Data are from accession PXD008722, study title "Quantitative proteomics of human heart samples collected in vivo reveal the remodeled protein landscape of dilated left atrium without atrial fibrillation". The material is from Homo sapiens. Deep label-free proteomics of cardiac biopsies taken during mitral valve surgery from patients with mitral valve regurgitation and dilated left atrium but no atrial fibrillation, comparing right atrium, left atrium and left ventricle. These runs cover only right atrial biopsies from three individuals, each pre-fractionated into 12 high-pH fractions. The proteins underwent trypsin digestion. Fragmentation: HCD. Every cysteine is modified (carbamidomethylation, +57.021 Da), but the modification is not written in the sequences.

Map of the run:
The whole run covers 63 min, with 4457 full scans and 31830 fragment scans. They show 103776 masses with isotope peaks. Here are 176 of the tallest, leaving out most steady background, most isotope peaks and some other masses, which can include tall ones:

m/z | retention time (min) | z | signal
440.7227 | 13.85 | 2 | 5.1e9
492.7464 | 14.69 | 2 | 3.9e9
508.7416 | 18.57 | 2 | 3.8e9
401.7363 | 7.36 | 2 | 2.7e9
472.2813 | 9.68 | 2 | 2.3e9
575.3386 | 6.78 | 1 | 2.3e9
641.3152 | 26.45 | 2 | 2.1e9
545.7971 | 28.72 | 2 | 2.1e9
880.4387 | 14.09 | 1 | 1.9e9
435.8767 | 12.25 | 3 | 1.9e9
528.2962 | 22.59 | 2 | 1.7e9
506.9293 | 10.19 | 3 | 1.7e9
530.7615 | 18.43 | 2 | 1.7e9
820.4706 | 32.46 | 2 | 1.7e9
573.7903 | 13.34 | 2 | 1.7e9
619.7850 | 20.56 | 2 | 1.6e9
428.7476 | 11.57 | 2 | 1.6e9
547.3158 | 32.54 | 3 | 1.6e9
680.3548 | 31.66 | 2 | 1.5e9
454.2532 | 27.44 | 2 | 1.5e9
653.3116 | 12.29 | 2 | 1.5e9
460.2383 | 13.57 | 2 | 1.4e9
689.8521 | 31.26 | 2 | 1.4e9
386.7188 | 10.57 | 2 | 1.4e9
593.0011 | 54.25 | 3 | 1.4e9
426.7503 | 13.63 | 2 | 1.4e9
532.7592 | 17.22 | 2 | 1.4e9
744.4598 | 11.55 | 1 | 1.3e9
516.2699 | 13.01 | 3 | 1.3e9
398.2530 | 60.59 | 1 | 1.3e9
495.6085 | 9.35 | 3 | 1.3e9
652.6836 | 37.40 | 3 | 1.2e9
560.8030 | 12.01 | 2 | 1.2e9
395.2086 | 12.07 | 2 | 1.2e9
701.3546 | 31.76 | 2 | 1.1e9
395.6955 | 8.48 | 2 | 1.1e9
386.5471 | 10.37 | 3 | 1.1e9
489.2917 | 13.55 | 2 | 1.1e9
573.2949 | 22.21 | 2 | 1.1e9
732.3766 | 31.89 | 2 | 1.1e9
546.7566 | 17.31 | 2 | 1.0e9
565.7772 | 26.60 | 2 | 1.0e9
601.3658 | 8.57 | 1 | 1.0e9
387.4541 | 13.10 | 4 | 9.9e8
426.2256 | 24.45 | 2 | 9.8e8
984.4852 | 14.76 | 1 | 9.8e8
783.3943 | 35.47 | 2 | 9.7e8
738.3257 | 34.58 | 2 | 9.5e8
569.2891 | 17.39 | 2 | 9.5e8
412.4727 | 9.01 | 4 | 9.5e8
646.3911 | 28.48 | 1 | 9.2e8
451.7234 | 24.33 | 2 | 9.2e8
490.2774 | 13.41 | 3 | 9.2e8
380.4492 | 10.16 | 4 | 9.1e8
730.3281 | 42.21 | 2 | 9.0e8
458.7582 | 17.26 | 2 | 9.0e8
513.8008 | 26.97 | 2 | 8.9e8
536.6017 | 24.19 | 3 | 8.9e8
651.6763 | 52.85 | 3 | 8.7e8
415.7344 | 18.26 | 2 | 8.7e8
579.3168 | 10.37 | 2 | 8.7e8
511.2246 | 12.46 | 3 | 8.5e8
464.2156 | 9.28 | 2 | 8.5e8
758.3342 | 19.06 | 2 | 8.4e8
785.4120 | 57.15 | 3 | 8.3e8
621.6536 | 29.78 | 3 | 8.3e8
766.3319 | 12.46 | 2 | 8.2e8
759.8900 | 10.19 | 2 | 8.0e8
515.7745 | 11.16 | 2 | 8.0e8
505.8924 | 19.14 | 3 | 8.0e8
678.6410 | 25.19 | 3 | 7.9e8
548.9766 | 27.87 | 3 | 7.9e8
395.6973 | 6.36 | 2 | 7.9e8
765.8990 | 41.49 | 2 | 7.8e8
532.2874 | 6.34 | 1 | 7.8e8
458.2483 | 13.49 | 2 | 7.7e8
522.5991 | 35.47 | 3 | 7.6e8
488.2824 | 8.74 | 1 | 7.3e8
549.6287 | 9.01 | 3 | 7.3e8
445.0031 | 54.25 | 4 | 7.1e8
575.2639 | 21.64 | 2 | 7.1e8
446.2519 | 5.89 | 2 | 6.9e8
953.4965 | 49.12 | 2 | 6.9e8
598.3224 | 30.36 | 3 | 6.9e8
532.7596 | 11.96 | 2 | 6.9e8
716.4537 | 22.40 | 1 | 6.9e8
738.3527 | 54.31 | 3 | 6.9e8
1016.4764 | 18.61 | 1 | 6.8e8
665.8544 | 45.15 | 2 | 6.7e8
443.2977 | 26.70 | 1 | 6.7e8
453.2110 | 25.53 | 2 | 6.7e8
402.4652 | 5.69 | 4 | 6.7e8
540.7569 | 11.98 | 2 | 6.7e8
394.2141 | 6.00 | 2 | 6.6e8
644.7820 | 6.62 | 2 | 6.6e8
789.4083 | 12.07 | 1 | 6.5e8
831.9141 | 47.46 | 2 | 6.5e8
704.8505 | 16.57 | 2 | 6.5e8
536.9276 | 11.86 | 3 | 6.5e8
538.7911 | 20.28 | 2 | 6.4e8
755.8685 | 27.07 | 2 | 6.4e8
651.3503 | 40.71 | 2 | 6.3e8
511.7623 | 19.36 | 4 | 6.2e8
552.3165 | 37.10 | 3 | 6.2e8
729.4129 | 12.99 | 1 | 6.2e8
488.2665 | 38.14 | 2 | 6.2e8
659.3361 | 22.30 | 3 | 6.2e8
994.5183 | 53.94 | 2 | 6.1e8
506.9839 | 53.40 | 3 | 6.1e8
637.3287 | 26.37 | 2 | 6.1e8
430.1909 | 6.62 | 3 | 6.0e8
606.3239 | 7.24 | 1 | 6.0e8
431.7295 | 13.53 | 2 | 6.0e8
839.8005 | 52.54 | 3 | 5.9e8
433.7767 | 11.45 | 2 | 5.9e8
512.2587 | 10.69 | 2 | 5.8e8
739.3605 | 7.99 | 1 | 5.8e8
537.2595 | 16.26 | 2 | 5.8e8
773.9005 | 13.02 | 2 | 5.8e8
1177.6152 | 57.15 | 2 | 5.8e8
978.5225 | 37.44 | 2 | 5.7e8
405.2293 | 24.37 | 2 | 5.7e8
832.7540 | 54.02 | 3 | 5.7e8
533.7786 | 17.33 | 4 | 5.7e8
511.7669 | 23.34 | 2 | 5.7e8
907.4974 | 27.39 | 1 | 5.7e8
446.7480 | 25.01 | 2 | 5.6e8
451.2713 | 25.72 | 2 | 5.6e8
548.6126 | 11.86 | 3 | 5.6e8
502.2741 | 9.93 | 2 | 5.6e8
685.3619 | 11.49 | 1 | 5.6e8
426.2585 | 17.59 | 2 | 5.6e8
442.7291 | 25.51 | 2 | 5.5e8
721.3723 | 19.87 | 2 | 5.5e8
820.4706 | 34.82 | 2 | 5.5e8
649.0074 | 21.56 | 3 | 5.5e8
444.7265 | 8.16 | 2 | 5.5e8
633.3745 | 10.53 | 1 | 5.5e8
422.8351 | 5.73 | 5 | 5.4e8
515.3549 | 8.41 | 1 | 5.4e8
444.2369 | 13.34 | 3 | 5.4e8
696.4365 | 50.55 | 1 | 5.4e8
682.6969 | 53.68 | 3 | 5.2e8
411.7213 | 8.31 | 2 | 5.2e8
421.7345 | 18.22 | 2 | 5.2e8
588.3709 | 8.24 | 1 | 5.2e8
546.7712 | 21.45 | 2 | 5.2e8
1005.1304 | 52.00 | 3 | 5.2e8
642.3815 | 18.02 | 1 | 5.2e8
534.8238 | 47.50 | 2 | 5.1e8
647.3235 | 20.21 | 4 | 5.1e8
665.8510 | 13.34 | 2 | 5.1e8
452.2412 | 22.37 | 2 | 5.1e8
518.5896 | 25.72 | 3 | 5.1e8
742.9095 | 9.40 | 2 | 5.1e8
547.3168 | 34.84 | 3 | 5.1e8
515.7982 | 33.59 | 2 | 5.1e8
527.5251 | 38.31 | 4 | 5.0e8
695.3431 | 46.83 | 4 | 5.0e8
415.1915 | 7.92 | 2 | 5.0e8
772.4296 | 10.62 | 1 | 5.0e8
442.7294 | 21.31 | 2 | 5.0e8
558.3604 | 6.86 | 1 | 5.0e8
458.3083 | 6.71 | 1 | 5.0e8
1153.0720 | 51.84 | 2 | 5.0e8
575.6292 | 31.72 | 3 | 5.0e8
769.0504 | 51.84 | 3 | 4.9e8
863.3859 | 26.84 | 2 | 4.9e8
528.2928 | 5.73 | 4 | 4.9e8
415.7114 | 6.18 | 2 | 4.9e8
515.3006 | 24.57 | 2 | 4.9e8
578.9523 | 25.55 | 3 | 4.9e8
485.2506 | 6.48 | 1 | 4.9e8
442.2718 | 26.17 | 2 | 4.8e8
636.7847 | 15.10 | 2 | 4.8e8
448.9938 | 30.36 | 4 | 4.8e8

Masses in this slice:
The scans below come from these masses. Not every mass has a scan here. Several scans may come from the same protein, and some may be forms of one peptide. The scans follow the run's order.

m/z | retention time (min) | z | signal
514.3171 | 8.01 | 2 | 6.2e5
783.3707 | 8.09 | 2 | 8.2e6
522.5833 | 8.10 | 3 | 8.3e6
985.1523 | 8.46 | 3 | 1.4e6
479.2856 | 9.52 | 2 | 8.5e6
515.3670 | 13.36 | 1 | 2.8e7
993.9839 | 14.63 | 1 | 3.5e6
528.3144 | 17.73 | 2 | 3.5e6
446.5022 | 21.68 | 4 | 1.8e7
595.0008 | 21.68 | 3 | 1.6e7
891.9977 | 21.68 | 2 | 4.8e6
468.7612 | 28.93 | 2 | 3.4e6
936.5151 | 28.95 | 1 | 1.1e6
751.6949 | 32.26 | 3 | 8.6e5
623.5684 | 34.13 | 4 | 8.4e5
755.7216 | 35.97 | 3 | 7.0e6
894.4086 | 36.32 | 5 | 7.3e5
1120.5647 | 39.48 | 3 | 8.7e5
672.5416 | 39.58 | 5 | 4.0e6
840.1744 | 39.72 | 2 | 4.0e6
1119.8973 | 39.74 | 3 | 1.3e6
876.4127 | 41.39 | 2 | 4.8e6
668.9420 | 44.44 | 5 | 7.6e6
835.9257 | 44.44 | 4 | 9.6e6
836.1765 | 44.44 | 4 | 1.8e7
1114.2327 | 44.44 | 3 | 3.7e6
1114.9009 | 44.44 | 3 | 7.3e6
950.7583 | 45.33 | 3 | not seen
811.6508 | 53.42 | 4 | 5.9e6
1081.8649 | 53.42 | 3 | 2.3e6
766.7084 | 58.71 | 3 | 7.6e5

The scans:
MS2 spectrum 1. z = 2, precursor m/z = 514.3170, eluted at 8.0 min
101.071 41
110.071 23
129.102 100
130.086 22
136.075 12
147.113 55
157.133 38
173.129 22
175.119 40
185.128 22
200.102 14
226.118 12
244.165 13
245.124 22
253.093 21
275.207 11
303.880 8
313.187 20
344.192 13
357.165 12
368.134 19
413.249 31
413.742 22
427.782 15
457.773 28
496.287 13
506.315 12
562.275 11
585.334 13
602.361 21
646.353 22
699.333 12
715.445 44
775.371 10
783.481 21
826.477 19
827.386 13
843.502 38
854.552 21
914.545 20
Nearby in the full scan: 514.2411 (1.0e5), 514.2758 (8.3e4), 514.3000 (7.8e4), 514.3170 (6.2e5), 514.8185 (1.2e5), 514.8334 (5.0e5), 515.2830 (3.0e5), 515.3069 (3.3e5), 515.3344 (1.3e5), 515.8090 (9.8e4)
Leading candidate: LAQIQQAKK (99%)
Source protein: Double-stranded RNA-binding protein Staufen homolog 1 (STAU1, O95793) (or a close relative)
Matched peaks: 129.102 y1-H2O, 147.113 y1, 715.445 y6, 101.071 immonium Q, 843.502 y7, 157.133 a2, 457.773 y8++, 130.086 y1-NH3, 413.742 y7-NH3++, 185.128 b2, 602.361 y5, 313.187 b3, 914.545 y8, 826.477 y7-NH3, 200.102 internal-AQ, 585.334 y5-NH3, 275.207 y2

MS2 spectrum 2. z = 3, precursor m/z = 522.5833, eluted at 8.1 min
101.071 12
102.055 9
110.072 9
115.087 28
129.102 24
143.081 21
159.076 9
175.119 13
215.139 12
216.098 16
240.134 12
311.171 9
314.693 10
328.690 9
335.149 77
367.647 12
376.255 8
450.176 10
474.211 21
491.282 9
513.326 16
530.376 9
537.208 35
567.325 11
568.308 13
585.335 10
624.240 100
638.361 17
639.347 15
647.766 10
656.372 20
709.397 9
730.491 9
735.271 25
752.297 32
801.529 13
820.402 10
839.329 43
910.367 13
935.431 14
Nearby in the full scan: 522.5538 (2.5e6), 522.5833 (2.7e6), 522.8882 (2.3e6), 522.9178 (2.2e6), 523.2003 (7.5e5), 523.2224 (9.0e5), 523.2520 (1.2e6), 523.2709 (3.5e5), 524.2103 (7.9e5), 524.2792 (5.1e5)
Leading candidate: QKSAVAAASQSSDCR (99%)
Source protein: Isoform 10 of Sorbin and SH3 domain-containing protein 2 (SORBS2, O94875-10)
Matched peaks: 624.240 y5, 335.149 y2, 839.329 y7, 537.208 y4, 752.297 y6, 115.087 internal-AA-CO, 735.271 y6-NH3, 143.081 internal-AA, 656.372 b7, 638.361 b7-H2O, 216.098 internal-SQ, 639.347 b7-NH3, 175.119 y1, 910.367 y8, 568.308 b6-NH3, 240.134 b2-NH3, 367.647 y6-H2O++, 101.071 a1, 567.325 b6-H2O, 450.176 y3, 585.335 b6, 709.397 b8-H2O, 159.076 internal-SA, 328.690 b7++

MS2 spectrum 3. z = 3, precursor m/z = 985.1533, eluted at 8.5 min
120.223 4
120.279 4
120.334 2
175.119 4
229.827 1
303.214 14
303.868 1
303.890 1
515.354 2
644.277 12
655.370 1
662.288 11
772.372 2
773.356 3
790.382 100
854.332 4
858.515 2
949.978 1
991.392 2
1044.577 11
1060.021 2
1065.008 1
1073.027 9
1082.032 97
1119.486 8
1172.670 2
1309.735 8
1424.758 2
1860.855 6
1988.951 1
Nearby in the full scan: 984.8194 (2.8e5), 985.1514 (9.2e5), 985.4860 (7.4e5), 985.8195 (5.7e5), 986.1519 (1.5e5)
Leading candidate: unidentified

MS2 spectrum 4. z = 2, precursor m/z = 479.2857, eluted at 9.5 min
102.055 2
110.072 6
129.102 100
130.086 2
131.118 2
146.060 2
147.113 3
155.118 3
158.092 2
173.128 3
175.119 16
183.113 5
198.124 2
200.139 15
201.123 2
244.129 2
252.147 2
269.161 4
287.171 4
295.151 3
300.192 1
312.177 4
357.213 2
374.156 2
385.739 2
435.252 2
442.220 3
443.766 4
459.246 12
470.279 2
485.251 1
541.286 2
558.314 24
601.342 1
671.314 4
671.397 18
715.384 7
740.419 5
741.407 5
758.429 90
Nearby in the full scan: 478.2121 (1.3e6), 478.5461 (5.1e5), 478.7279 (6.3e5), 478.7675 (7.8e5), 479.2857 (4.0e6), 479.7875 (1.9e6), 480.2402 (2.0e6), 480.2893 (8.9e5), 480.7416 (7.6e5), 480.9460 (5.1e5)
Leading candidate: AKSIVFHR (99%)
Source protein: GTP-binding nuclear protein Ran (RAN, P62826)
Matched peaks: 758.429 y6, 558.314 y4, 671.397 y5, 175.119 y1, 200.139 b2, 459.246 y3, 110.072 immonium H, 740.419 y6-H2O, 741.407 y6-NH3, 183.113 b2-NH3, 443.766 y7++, 312.177 y2, 287.171 b3, 269.161 b3-H2O, 295.151 y2-NH3, 173.128 internal-SI-CO, 442.220 y3-NH3, 201.123 internal-SI, 435.252 y7-NH3++, 470.279 precursor-H2O++, 158.092 y1-NH3, 541.286 y4-NH3, 300.192 internal-SIV

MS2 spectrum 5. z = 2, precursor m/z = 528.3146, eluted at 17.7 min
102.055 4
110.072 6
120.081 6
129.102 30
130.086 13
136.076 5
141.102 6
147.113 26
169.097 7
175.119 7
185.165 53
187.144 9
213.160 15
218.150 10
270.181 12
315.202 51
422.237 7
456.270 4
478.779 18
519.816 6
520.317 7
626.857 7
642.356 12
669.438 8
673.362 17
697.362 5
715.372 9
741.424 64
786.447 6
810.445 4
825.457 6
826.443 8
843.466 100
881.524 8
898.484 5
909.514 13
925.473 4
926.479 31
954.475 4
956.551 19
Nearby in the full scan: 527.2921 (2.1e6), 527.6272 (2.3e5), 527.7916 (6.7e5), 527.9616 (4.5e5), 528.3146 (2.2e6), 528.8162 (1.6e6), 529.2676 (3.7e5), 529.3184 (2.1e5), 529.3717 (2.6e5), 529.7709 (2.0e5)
Leading candidate: VLGLSRDPAK (99%)
Source protein: Sodium/hydrogen exchanger 1 (SLC9A1, P19634)
Matched peaks: 843.466 y8, 741.424 b7, 185.165 a2, 315.202 y3, 129.102 y1-H2O, 147.113 y1, 956.551 y9, 478.779 y9++, 673.362 y6, 213.160 b2, 909.514 b9, 130.086 y1-NH3, 270.181 b3, 218.150 y2, 881.524 a9, 826.443 y8-NH3, 422.237 y8++, 169.097 internal-PA, 786.447 y7, 825.457 y8-H2O, 141.102 internal-PA-CO

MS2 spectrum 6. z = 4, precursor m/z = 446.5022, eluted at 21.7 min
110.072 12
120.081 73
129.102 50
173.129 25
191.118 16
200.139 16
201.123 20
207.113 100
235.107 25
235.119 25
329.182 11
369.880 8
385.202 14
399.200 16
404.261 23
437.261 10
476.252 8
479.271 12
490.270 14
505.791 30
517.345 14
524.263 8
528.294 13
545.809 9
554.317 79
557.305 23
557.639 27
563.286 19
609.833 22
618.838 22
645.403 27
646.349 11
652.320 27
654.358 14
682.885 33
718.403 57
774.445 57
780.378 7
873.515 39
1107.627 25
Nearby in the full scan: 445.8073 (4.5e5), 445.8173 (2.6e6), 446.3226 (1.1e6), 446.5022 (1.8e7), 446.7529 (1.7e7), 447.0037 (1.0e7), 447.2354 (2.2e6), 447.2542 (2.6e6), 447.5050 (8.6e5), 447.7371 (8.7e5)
Leading candidate: ISFAKEPHVEQITRK (99%)
Source protein: Peroxynitrite isomerase THAP4 (THAP4, Q8WY91)
Matched peaks: 207.113 internal-SF-CO, 554.317 y9++, 120.081 immonium F, 718.403 y12++, 774.445 y6, 129.102 y1-H2O, 873.515 y7, 682.885 y11++, 505.791 y8++, 645.403 y5, 557.639 y14+++ isotope, 235.119 internal-PH, 235.107 internal-SF, 173.129 a2, 1107.627 y9, 404.261 y3, 557.305 y14+++, 618.838 y10++, 609.833 y10-H2O++, 201.123 b2, 200.139 internal-AK, 517.345 y4, 528.294 y13+++, 110.072 immonium H, 479.271 y12+++, 329.182 internal-AKE, 437.261 y7++, 369.880 y9+++, 476.252 internal-FAKE

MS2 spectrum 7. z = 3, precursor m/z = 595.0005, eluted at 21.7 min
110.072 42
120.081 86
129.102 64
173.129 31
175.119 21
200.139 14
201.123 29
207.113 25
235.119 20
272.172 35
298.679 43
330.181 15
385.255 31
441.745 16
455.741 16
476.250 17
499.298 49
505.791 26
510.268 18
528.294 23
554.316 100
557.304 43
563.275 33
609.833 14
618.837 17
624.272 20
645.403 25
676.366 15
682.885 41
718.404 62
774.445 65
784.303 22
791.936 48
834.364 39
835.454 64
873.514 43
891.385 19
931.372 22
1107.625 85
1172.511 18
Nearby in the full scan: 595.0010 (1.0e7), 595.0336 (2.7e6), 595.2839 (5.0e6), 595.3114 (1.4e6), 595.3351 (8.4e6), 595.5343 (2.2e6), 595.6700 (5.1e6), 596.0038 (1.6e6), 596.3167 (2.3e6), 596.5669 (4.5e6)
The same neutral mass as scan 6, at another charge and at about the same time. Recurring here: scan 6's y8++, y9, y9++, y10++, y11++, y12++, y13+++ and y14+++.
Leading candidate: ISFAKEPHVEQITRK (99%)
Source protein: Peroxynitrite isomerase THAP4 (THAP4, Q8WY91)
Matched peaks: 554.316 y9++, 120.081 immonium F, 1107.625 y9, 774.445 y6, 129.102 y1-H2O, 835.454 y14++, 718.404 y12++, 499.298 internal-QITR, 791.936 y13++, 873.514 y7, 557.304 y14+++, 110.072 immonium H, 682.885 y11++, 173.129 a2, 201.123 b2, 505.791 y8++, 645.403 y5, 528.294 y13+++, 235.119 internal-PH, 618.837 y10++, 476.250 internal-FAKE, 455.741 b8++, 676.366 b6, 330.181 b3-H2O, 200.139 internal-AK, 609.833 y10-H2O++

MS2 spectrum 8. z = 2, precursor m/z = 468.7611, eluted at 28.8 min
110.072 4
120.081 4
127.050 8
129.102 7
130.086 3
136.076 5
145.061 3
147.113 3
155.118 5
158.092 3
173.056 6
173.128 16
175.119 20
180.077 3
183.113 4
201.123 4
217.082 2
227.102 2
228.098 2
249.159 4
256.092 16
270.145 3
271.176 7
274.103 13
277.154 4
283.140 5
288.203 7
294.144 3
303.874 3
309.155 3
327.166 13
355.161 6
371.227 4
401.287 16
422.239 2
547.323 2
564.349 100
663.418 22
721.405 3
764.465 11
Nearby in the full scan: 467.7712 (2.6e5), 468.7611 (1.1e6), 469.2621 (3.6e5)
Leading candidate: GDTVYILR (99%)
Source protein: Isoform 10 of Sorbin and SH3 domain-containing protein 2 (SORBS2, O94875-10) (or a close relative)
Matched peaks: 564.349 y4, 663.418 y5, 175.119 y1, 401.287 y3, 256.092 b3-H2O, 173.128 internal-TV-CO, 274.103 b3, 764.465 y6, 271.176 y2-NH3, 288.203 y2, 173.056 b2, 355.161 b4-H2O, 136.076 immonium Y, 277.154 internal-YI, 201.123 internal-TV, 183.113 internal-TV-H2O, 249.159 internal-YI-CO, 145.061 a2, 158.092 y1-NH3, 217.082 internal-DT, 547.323 y4-NH3

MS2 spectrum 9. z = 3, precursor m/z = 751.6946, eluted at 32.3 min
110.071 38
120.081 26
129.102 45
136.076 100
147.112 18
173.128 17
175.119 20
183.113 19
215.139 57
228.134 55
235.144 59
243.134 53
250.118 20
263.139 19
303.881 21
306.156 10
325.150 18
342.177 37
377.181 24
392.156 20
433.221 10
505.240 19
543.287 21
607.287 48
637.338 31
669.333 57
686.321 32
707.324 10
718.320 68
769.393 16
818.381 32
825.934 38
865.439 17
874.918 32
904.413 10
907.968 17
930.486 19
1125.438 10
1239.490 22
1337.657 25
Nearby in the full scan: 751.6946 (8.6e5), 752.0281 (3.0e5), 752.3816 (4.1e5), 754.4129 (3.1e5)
Leading candidate: INNYLTVPAHKLDS(ph)PTM(ox)SR (80%)
Source protein: Sodium/hydrogen exchanger 1 (SLC9A1, P19634), if the peptide is right
Matched peaks: 136.076 immonium Y, 718.320 y12++, 215.139 internal-LT, 669.333 y12-H3PO4++, 228.134 b2, 607.287 y5, 825.934 y15-H3PO4++, 110.071 immonium H, 342.177 b3, 686.321 y12-CH4SO++, 874.918 y15++, 818.381 y14++, 1337.657 y12-H3PO4, 543.287 y5-CH4SO, 175.119 y1, 392.156 y3-NH3, 505.240 b4, 325.150 b3-NH3, 769.393 y14-H3PO4++, 306.156 internal-PAH, 904.413 y8-H3PO4

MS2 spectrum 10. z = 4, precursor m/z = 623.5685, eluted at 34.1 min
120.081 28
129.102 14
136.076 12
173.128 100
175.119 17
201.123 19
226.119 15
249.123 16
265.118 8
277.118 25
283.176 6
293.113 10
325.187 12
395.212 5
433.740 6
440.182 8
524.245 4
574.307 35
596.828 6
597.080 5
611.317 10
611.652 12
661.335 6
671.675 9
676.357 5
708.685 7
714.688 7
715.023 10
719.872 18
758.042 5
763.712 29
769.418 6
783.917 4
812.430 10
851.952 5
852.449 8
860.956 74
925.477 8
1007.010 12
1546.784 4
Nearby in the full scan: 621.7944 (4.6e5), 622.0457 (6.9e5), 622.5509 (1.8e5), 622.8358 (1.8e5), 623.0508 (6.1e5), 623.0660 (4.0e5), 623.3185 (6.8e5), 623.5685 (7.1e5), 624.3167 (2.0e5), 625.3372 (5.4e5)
Leading candidate: SIFEYEPGKSSILQHERPTDR selected as M+2 (99%)
Source protein: a variant or close relative of Isoform 10 of Sorbin and SH3 domain-containing protein 2 (SORBS2, O94875-10)
Matched peaks: 173.128 a2, 860.956 y15++, 574.307 y15+++, 763.712 y19+++, 120.081 immonium F, 277.118 internal-FE, 201.123 b2, 719.872 y12++, 175.119 y1, 249.123 internal-FE-CO, 1007.010 y17++, 136.076 immonium Y, 293.113 internal-EY, 812.430 y14++, 715.023 y18+++ isotope, 671.675 y17+++, 440.182 internal-FEY, 925.477 y16++, 852.449 y15-NH3++, 265.118 internal-EY-CO, 714.688 y18+++, 283.176 internal-PGK, 676.357 y11++, 851.952 y15-H2O++, 783.917 y13++

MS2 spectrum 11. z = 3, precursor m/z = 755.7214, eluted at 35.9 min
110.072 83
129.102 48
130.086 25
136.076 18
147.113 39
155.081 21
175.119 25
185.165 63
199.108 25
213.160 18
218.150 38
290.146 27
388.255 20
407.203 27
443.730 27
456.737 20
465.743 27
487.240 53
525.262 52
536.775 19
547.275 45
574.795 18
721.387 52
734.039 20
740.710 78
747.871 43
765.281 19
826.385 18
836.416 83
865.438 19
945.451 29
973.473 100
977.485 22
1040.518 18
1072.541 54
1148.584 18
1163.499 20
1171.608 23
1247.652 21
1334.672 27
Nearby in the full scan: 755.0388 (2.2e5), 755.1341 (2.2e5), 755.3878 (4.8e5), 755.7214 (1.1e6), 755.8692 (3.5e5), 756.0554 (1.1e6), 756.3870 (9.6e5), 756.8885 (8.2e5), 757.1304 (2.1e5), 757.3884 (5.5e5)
Leading candidate: no confident match

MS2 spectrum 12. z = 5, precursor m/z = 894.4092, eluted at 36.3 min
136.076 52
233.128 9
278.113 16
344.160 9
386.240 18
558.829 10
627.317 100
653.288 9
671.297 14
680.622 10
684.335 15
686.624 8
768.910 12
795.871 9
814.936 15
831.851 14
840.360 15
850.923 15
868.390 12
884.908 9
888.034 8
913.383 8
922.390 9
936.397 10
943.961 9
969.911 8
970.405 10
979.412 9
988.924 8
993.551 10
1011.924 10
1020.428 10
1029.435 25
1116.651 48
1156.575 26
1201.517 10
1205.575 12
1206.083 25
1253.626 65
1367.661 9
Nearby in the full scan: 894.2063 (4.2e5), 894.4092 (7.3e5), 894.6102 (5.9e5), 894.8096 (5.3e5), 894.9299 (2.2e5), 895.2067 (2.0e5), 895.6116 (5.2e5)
Leading candidate: QIHM(ox)VHKPDDDTDMYNTPYTYNAGLYNPPYSAQSHPAAK selected as M+1 (35%); alternatively QIHMVHKPDDDTDM(ox)YNTPYTYNAGLYNPPYSAQSHPAAK selected as M+1 (20%)
Too few site-determining ions to place the modification firmly.
Source protein: Isoform 10 of Sorbin and SH3 domain-containing protein 2 (SORBS2, O94875-10) (or a close relative), if the peptide is right
Matched peaks, assuming the first: 627.317 y12++, 1253.626 y12, 136.076 immonium Y, 1156.575 y11, 1029.435 b17++, 1206.083 y22++ isotope, 386.240 y4, 278.113 internal-YN, 684.335 y13++, 850.923 y16++, 840.360 b14++, 831.851 b14-NH3++, 1205.575 y22++, 1020.428 b17-H2O++, 970.405 b16-NH3++, 1367.661 y13, 686.624 b17+++, 969.911 b16-H2O++, 913.383 b15-NH3++

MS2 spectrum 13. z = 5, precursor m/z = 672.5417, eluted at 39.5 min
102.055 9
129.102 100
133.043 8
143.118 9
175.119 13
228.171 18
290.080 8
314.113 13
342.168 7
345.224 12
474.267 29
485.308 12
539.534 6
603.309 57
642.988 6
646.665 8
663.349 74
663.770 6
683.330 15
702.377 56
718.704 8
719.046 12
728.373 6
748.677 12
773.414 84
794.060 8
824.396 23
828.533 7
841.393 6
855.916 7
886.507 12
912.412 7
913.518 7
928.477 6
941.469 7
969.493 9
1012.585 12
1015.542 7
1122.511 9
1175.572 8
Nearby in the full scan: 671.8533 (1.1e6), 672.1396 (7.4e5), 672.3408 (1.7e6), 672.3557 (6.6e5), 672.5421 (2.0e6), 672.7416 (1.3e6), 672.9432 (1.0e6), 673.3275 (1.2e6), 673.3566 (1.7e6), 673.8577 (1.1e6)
Leading candidate: VKPDRTGVVTDGVKHSM(ox)NPFCEIAVEEAVR selected as M+2 (85%)
Source protein: Electron transfer flavoprotein subunit beta (ETFB, P38117)
Matched peaks: 773.414 y7, 603.309 y5, 702.377 y6, 474.267 y4, 824.396 b22+++, 228.171 b2, 175.119 y1, 345.224 y3, 969.493 b18++, 102.055 immonium E, 133.043 immonium C(cam), 646.665 b18+++, 1175.572 y10, 290.080 internal-CE, 1015.542 y9

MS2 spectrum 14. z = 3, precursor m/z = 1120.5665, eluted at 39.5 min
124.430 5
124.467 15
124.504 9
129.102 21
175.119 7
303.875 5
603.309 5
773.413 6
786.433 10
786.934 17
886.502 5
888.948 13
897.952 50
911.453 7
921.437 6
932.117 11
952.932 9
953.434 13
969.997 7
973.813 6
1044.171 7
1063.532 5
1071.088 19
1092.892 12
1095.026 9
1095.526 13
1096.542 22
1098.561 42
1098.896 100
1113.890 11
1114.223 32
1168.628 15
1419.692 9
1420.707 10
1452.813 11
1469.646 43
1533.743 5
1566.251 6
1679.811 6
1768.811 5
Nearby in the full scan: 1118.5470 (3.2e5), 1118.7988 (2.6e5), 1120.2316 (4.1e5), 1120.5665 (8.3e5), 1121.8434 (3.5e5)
Leading candidate: VKPDRTGVVTDGVKHSM(ox)NPFCEIAVEEAVR selected as M+3 (85%)
Source protein: Electron transfer flavoprotein subunit beta (ETFB, P38117)
Matched peaks: 1114.223 precursor-NH3+++ isotope, 786.934 b15-NH3++, 1168.628 b11, 1095.526 y19++ isotope, 953.434 y16++ isotope, 1452.813 b14, 1113.890 precursor-NH3+++, 786.433 b15-H2O++, 1420.707 y12 isotope, 1419.692 y12, 952.932 y16++, 1095.026 y19++, 175.119 y1, 773.413 y7, 886.502 y8, 1533.743 y13, 603.309 y5

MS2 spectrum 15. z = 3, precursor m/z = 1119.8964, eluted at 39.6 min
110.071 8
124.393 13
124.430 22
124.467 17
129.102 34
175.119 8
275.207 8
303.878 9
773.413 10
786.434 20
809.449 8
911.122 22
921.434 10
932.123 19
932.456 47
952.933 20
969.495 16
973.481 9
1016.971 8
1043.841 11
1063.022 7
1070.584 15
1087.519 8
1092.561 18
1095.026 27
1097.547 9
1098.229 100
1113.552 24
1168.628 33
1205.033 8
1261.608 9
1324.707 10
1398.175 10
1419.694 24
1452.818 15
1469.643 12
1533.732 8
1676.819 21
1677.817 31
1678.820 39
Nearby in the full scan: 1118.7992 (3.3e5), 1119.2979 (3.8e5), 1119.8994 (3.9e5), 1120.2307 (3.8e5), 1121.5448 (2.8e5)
Leading candidate: VKPDRTGVVTDGVKHSM(ox)NPFCEIAVEEAVR selected as M+1 (60%)
Source protein: Electron transfer flavoprotein subunit beta (ETFB, P38117), if the peptide is right
Matched peaks: 1098.229 precursor-CH4SO+++, 1168.628 b11, 1095.026 y19++, 1419.694 y12, 1113.552 precursor-H2O+++, 952.933 y16++, 786.434 b15-H2O++, 969.495 b18++, 1452.818 b14, 1043.841 y28+++, 773.413 y7, 110.071 immonium H, 1533.732 y13, 175.119 y1, 1016.971 y17++, 1063.022 y19-CH4SO++

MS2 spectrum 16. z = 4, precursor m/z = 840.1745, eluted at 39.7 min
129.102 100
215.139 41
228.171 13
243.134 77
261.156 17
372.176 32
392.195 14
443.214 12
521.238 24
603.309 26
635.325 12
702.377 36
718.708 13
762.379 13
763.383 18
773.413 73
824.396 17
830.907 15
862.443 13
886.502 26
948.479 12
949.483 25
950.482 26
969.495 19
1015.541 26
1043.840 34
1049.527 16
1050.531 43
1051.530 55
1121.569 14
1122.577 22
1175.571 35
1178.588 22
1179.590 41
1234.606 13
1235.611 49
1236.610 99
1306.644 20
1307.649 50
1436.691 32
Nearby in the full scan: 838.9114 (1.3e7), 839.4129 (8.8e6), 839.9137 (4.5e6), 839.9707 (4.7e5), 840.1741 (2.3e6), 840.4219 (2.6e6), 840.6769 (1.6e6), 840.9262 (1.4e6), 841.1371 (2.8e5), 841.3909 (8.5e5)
Leading candidate: VKPDRTGVVTDGVKHSM(ox)NPFCEIAVEEAVR selected as M+1 (85%)
Source protein: Electron transfer flavoprotein subunit beta (ETFB, P38117)
Matched peaks: 773.413 y7, 702.377 y6, 1175.571 y10, 1043.840 y28+++, 603.309 y5, 1015.541 y9, 886.502 y8, 969.495 b18++, 824.396 b22+++, 228.171 b2

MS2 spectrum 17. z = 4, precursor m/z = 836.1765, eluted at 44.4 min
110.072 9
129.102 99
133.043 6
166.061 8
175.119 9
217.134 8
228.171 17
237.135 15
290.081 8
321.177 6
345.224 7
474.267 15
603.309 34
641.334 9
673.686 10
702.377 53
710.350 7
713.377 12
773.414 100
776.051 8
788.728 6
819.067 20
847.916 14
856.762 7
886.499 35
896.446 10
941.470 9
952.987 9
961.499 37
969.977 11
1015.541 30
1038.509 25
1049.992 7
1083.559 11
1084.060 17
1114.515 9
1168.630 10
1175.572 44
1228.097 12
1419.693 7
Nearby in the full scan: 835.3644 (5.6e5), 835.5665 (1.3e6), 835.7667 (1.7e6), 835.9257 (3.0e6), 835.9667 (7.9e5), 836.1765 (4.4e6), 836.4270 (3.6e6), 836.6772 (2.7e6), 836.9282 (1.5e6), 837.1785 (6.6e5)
Leading candidate: VKPDRTGVVTDGVKHSMNPFCEIAVEEAVR selected as M+1 (90%)
Source protein: Electron transfer flavoprotein subunit beta (ETFB, P38117)
Matched peaks: 773.414 y7, 702.377 y6, 1175.572 y10, 961.499 b18++, 886.499 y8, 603.309 y5, 1015.541 y9, 1038.509 y28+++, 819.067 b22+++, 1084.060 b20++ isotope, 228.171 b2, 474.267 y4, 1228.097 b22++, 1083.559 b20++, 1168.630 b11, 673.686 b19+++, 641.334 b18+++, 110.072 immonium H, 952.987 b18-NH3++, 175.119 y1, 290.081 internal-CE, 776.051 b21+++, 345.224 y3, 856.762 b23+++, 1419.693 y12, 710.350 y12++, 133.043 immonium C(cam)

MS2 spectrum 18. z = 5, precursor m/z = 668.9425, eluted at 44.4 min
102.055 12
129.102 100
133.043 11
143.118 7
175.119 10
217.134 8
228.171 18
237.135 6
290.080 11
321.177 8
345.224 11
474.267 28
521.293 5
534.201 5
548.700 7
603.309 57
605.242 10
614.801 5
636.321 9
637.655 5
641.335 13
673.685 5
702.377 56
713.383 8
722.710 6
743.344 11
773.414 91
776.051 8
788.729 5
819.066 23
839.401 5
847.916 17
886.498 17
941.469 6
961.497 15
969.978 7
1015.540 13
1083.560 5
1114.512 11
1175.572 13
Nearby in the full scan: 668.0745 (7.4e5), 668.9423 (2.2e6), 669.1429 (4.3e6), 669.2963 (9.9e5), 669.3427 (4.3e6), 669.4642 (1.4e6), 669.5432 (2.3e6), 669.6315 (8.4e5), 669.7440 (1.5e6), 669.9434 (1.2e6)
Leading candidate: VKPDRTGVVTDGVKHSMNPFCEIAVEEAVR (90%)
Source protein: Electron transfer flavoprotein subunit beta (ETFB, P38117)
Matched peaks: 773.414 y7, 603.309 y5, 702.377 y6, 474.267 y4, 819.066 b22+++, 228.171 b2, 886.498 y8, 961.497 b18++, 1175.572 y10, 1015.540 y9, 641.335 b18+++, 102.055 immonium E, 290.080 internal-CE, 133.043 immonium C(cam), 345.224 y3, 175.119 y1, 776.051 b21+++, 722.710 b20+++, 673.685 b19+++, 534.201 internal-PFCE, 1083.560 b20++

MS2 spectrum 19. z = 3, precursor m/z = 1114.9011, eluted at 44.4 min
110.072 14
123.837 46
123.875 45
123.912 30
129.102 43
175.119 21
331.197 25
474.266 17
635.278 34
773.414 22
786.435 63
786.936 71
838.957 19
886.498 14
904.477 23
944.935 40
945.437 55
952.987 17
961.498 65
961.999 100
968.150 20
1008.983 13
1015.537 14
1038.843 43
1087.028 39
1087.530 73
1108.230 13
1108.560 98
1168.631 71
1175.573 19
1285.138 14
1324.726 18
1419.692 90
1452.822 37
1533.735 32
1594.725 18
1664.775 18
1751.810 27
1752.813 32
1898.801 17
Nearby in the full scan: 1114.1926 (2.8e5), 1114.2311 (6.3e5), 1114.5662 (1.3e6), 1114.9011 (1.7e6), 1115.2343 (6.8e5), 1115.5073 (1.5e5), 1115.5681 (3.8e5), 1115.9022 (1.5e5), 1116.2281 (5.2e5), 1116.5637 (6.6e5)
Leading candidate: VKPDRTGVVTDGVKHSMNPFCEIAVEEAVR selected as M+2 (90%)
Source protein: Electron transfer flavoprotein subunit beta (ETFB, P38117)
Matched peaks: 961.999 b18++ isotope, 1108.560 precursor-NH3+++, 1419.692 y12, 1087.530 y19++ isotope, 786.936 b15-H2O++ isotope, 1168.631 b11, 961.498 b18++, 786.435 b15-H2O++, 945.437 y16++ isotope, 944.935 y16++, 1087.028 y19++, 1452.822 b14, 1752.813 y15 isotope, 1533.735 y13, 1751.810 y15, 904.477 b17++, 773.414 y7, 175.119 y1, 1175.573 y10, 838.957 b16++, 1664.775 y14, 1324.726 b13, 474.266 y4, 952.987 b18-NH3++, 110.072 immonium H, 886.498 y8, 1285.138 y23-H2O++, 1015.537 y9, 1008.983 y17++, 1108.230 precursor-H2O+++

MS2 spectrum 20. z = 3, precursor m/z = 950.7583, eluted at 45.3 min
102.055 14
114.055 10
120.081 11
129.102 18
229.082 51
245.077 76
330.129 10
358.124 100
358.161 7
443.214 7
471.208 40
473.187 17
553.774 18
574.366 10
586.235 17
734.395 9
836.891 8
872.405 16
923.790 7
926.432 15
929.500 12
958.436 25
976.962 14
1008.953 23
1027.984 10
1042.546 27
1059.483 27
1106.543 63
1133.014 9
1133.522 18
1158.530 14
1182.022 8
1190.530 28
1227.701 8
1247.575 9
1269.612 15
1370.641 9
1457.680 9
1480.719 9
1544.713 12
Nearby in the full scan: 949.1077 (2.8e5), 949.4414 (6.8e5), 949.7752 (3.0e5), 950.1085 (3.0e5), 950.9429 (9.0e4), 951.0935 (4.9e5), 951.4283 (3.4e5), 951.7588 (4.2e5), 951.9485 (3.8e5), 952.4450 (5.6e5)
Leading candidate: (ac)-ADEIDFTTGDAGASSTYPM(ox)QCSALRK (99%)
Source protein: Eukaryotic translation initiation factor 5A-2 (EIF5A2, Q9GZV4)
Matched peaks: 358.124 b3, 245.077 internal-DE, 1106.543 y9, 229.082 b2, 471.208 b4, 1190.530 y22++, 1042.546 y9-CH4SO, 1059.483 y20++, 958.436 y18++, 1008.953 y19++, 1133.522 y21++ isotope, 129.102 y1-H2O, 553.774 y9++, 586.235 b5, 473.187 internal-DEID, 872.405 y16++, 926.432 y18-CH4SO++, 1269.612 y10, 976.962 y19-CH4SO++, 1158.530 y22-CH4SO++, 102.055 immonium E, 1544.713 y13, 120.081 immonium F, 330.129 a3, 114.055 b1, 574.366 y5, 734.395 y6, 1133.014 y21++, 1370.641 y11, 1457.680 y12, 1480.719 y13-CH4SO, 836.891 y15++, 1182.022 y22-NH3++, 358.161 internal-DEI, 443.214 a4

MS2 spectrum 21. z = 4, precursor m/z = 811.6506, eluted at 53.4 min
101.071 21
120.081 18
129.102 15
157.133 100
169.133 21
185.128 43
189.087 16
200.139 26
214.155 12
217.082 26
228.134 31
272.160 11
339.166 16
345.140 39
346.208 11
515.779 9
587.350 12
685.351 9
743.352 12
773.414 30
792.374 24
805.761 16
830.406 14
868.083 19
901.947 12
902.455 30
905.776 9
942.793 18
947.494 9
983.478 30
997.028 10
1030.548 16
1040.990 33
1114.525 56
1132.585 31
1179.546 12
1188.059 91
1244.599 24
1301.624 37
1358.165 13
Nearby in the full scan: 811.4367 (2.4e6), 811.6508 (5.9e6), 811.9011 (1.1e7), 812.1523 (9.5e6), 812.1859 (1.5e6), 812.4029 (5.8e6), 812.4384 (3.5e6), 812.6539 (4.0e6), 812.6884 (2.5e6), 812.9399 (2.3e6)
Leading candidate: ALSEQINIFFDYSGRDLEDKEGEIQAGAK (99%)
Source protein: Cytoplasmic dynein 1 intermediate chain 2 (DYNC1I2, Q13409)
Matched peaks: 157.133 a2, 1188.059 y21++, 1114.525 y20++, 185.128 b2, 345.140 internal-SEQ, 1301.624 y23++, 1040.990 y19++, 228.134 internal-IN, 983.478 y18++, 773.414 y8, 902.455 y9, 200.139 y2-H2O, 217.082 internal-SE, 1244.599 y22++, 792.374 y21+++, 101.071 immonium Q, 868.083 y23+++, 120.081 immonium F, 1030.548 y10, 189.087 internal-SE-CO, 129.102 y1-H2O, 1358.165 y24++, 587.350 y6, 743.352 y20+++, 901.947 y17++, 1179.546 y21-NH3++, 346.208 y4, 272.160 b3, 685.351 y13-H2O++, 905.776 y24+++, 515.779 y10++

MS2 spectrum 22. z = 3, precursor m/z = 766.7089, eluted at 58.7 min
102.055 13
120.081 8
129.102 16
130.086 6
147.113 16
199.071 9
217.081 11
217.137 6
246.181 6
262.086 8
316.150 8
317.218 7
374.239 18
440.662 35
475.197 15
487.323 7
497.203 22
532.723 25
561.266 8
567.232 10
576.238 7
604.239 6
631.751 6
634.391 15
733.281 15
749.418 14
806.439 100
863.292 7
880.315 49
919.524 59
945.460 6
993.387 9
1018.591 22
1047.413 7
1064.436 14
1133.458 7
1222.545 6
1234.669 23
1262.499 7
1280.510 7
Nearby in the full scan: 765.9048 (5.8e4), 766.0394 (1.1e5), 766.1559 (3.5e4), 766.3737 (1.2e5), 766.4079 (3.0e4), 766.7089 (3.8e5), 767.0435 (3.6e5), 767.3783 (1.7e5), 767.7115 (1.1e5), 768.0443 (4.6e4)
Leading candidate: NM(ox)NVEEM(ox)LASEVLGDFLGAVK (99%)
Source protein: Epsilon-sarcoglycan (SGCE, O43556)
Matched peaks: 806.439 y8, 919.524 y9, 880.315 b7, 1234.669 y12, 1018.591 y10, 374.239 y4, 129.102 y1-H2O, 147.113 y1, 475.197 b4, 733.281 b6, 634.391 y6, 1064.436 b9, 749.418 y7, 102.055 immonium E, 217.081 internal-SE, 199.071 internal-SE-H2O, 120.081 immonium F, 262.086 b2, 316.150 internal-SEV, 317.218 y3, 863.292 b7-NH3, 1133.458 b10-H2O, 1047.413 b9-NH3, 1280.510 b11, 487.323 y5, 1262.499 b11-H2O, 246.181 y2, 604.239 b5, 130.086 y1-NH3

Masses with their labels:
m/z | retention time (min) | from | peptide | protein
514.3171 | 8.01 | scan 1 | LAQIQQAKK | STAU1 (or a close relative)
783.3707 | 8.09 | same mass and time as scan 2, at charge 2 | QKSAVAAASQSSDCR | SORBS2
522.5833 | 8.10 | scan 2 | QKSAVAAASQSSDCR | SORBS2
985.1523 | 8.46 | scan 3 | unknown | -
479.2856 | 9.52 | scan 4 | AKSIVFHR | RAN
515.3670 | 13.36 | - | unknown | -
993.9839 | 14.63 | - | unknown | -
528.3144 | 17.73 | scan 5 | VLGLSRDPAK | SLC9A1
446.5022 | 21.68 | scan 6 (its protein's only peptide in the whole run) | ISFAKEPHVEQITRK | THAP4 (rests on one peptide)
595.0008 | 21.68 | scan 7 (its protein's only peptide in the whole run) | ISFAKEPHVEQITRK | THAP4 (rests on one peptide)
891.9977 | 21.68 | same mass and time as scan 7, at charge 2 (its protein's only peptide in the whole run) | ISFAKEPHVEQITRK | THAP4 (rests on one peptide)
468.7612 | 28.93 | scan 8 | GDTVYILR | SORBS2 (or a close relative)
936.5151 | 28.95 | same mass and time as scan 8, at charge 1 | GDTVYILR | SORBS2 (or a close relative)
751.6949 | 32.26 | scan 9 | INNYLTVPAHKLDS(ph)PTM(ox)SR (uncertain) | SLC9A1, if the peptide is right
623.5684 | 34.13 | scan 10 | SIFEYEPGKSSILQHERPTDR selected as M+2 | a variant or close relative of SORBS2
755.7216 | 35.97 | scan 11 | unknown | -
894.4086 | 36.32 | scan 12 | QIHM(ox)VHKPDDDTDMYNTPYTYNAGLYNPPYSAQSHPAAK selected as M+1 (only a guess) | SORBS2 (or a close relative), if the peptide is right
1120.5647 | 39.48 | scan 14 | VKPDRTGVVTDGVKHSM(ox)NPFCEIAVEEAVR selected as M+3 | ETFB
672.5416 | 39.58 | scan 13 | VKPDRTGVVTDGVKHSM(ox)NPFCEIAVEEAVR selected as M+2 | ETFB
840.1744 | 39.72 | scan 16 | VKPDRTGVVTDGVKHSM(ox)NPFCEIAVEEAVR selected as M+1 | ETFB
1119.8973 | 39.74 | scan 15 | VKPDRTGVVTDGVKHSM(ox)NPFCEIAVEEAVR selected as M+1 (uncertain) | ETFB, if the peptide is right
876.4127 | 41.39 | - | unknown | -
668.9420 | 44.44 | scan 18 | VKPDRTGVVTDGVKHSMNPFCEIAVEEAVR | ETFB
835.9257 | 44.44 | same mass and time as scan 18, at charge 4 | VKPDRTGVVTDGVKHSMNPFCEIAVEEAVR | ETFB
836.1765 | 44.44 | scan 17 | VKPDRTGVVTDGVKHSMNPFCEIAVEEAVR selected as M+1 | ETFB
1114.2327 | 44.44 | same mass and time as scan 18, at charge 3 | VKPDRTGVVTDGVKHSMNPFCEIAVEEAVR | ETFB
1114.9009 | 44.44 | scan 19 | VKPDRTGVVTDGVKHSMNPFCEIAVEEAVR selected as M+2 | ETFB
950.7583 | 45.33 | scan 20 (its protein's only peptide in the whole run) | (ac)-ADEIDFTTGDAGASSTYPM(ox)QCSALRK | EIF5A2 (rests on one peptide)
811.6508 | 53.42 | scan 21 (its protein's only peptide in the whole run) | ALSEQINIFFDYSGRDLEDKEGEIQAGAK | DYNC1I2 (rests on one peptide)
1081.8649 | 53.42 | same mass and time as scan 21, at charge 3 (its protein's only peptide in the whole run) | ALSEQINIFFDYSGRDLEDKEGEIQAGAK | DYNC1I2 (rests on one peptide)
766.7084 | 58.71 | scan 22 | NM(ox)NVEEM(ox)LASEVLGDFLGAVK | SGCE

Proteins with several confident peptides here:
- Scans 2, 8 and 10: 3 peptides of Isoform 10 of Sorbin and SH3 domain-containing protein 2 (SORBS2, O94875-10) or of its close relatives. Scan 12 may belong here too.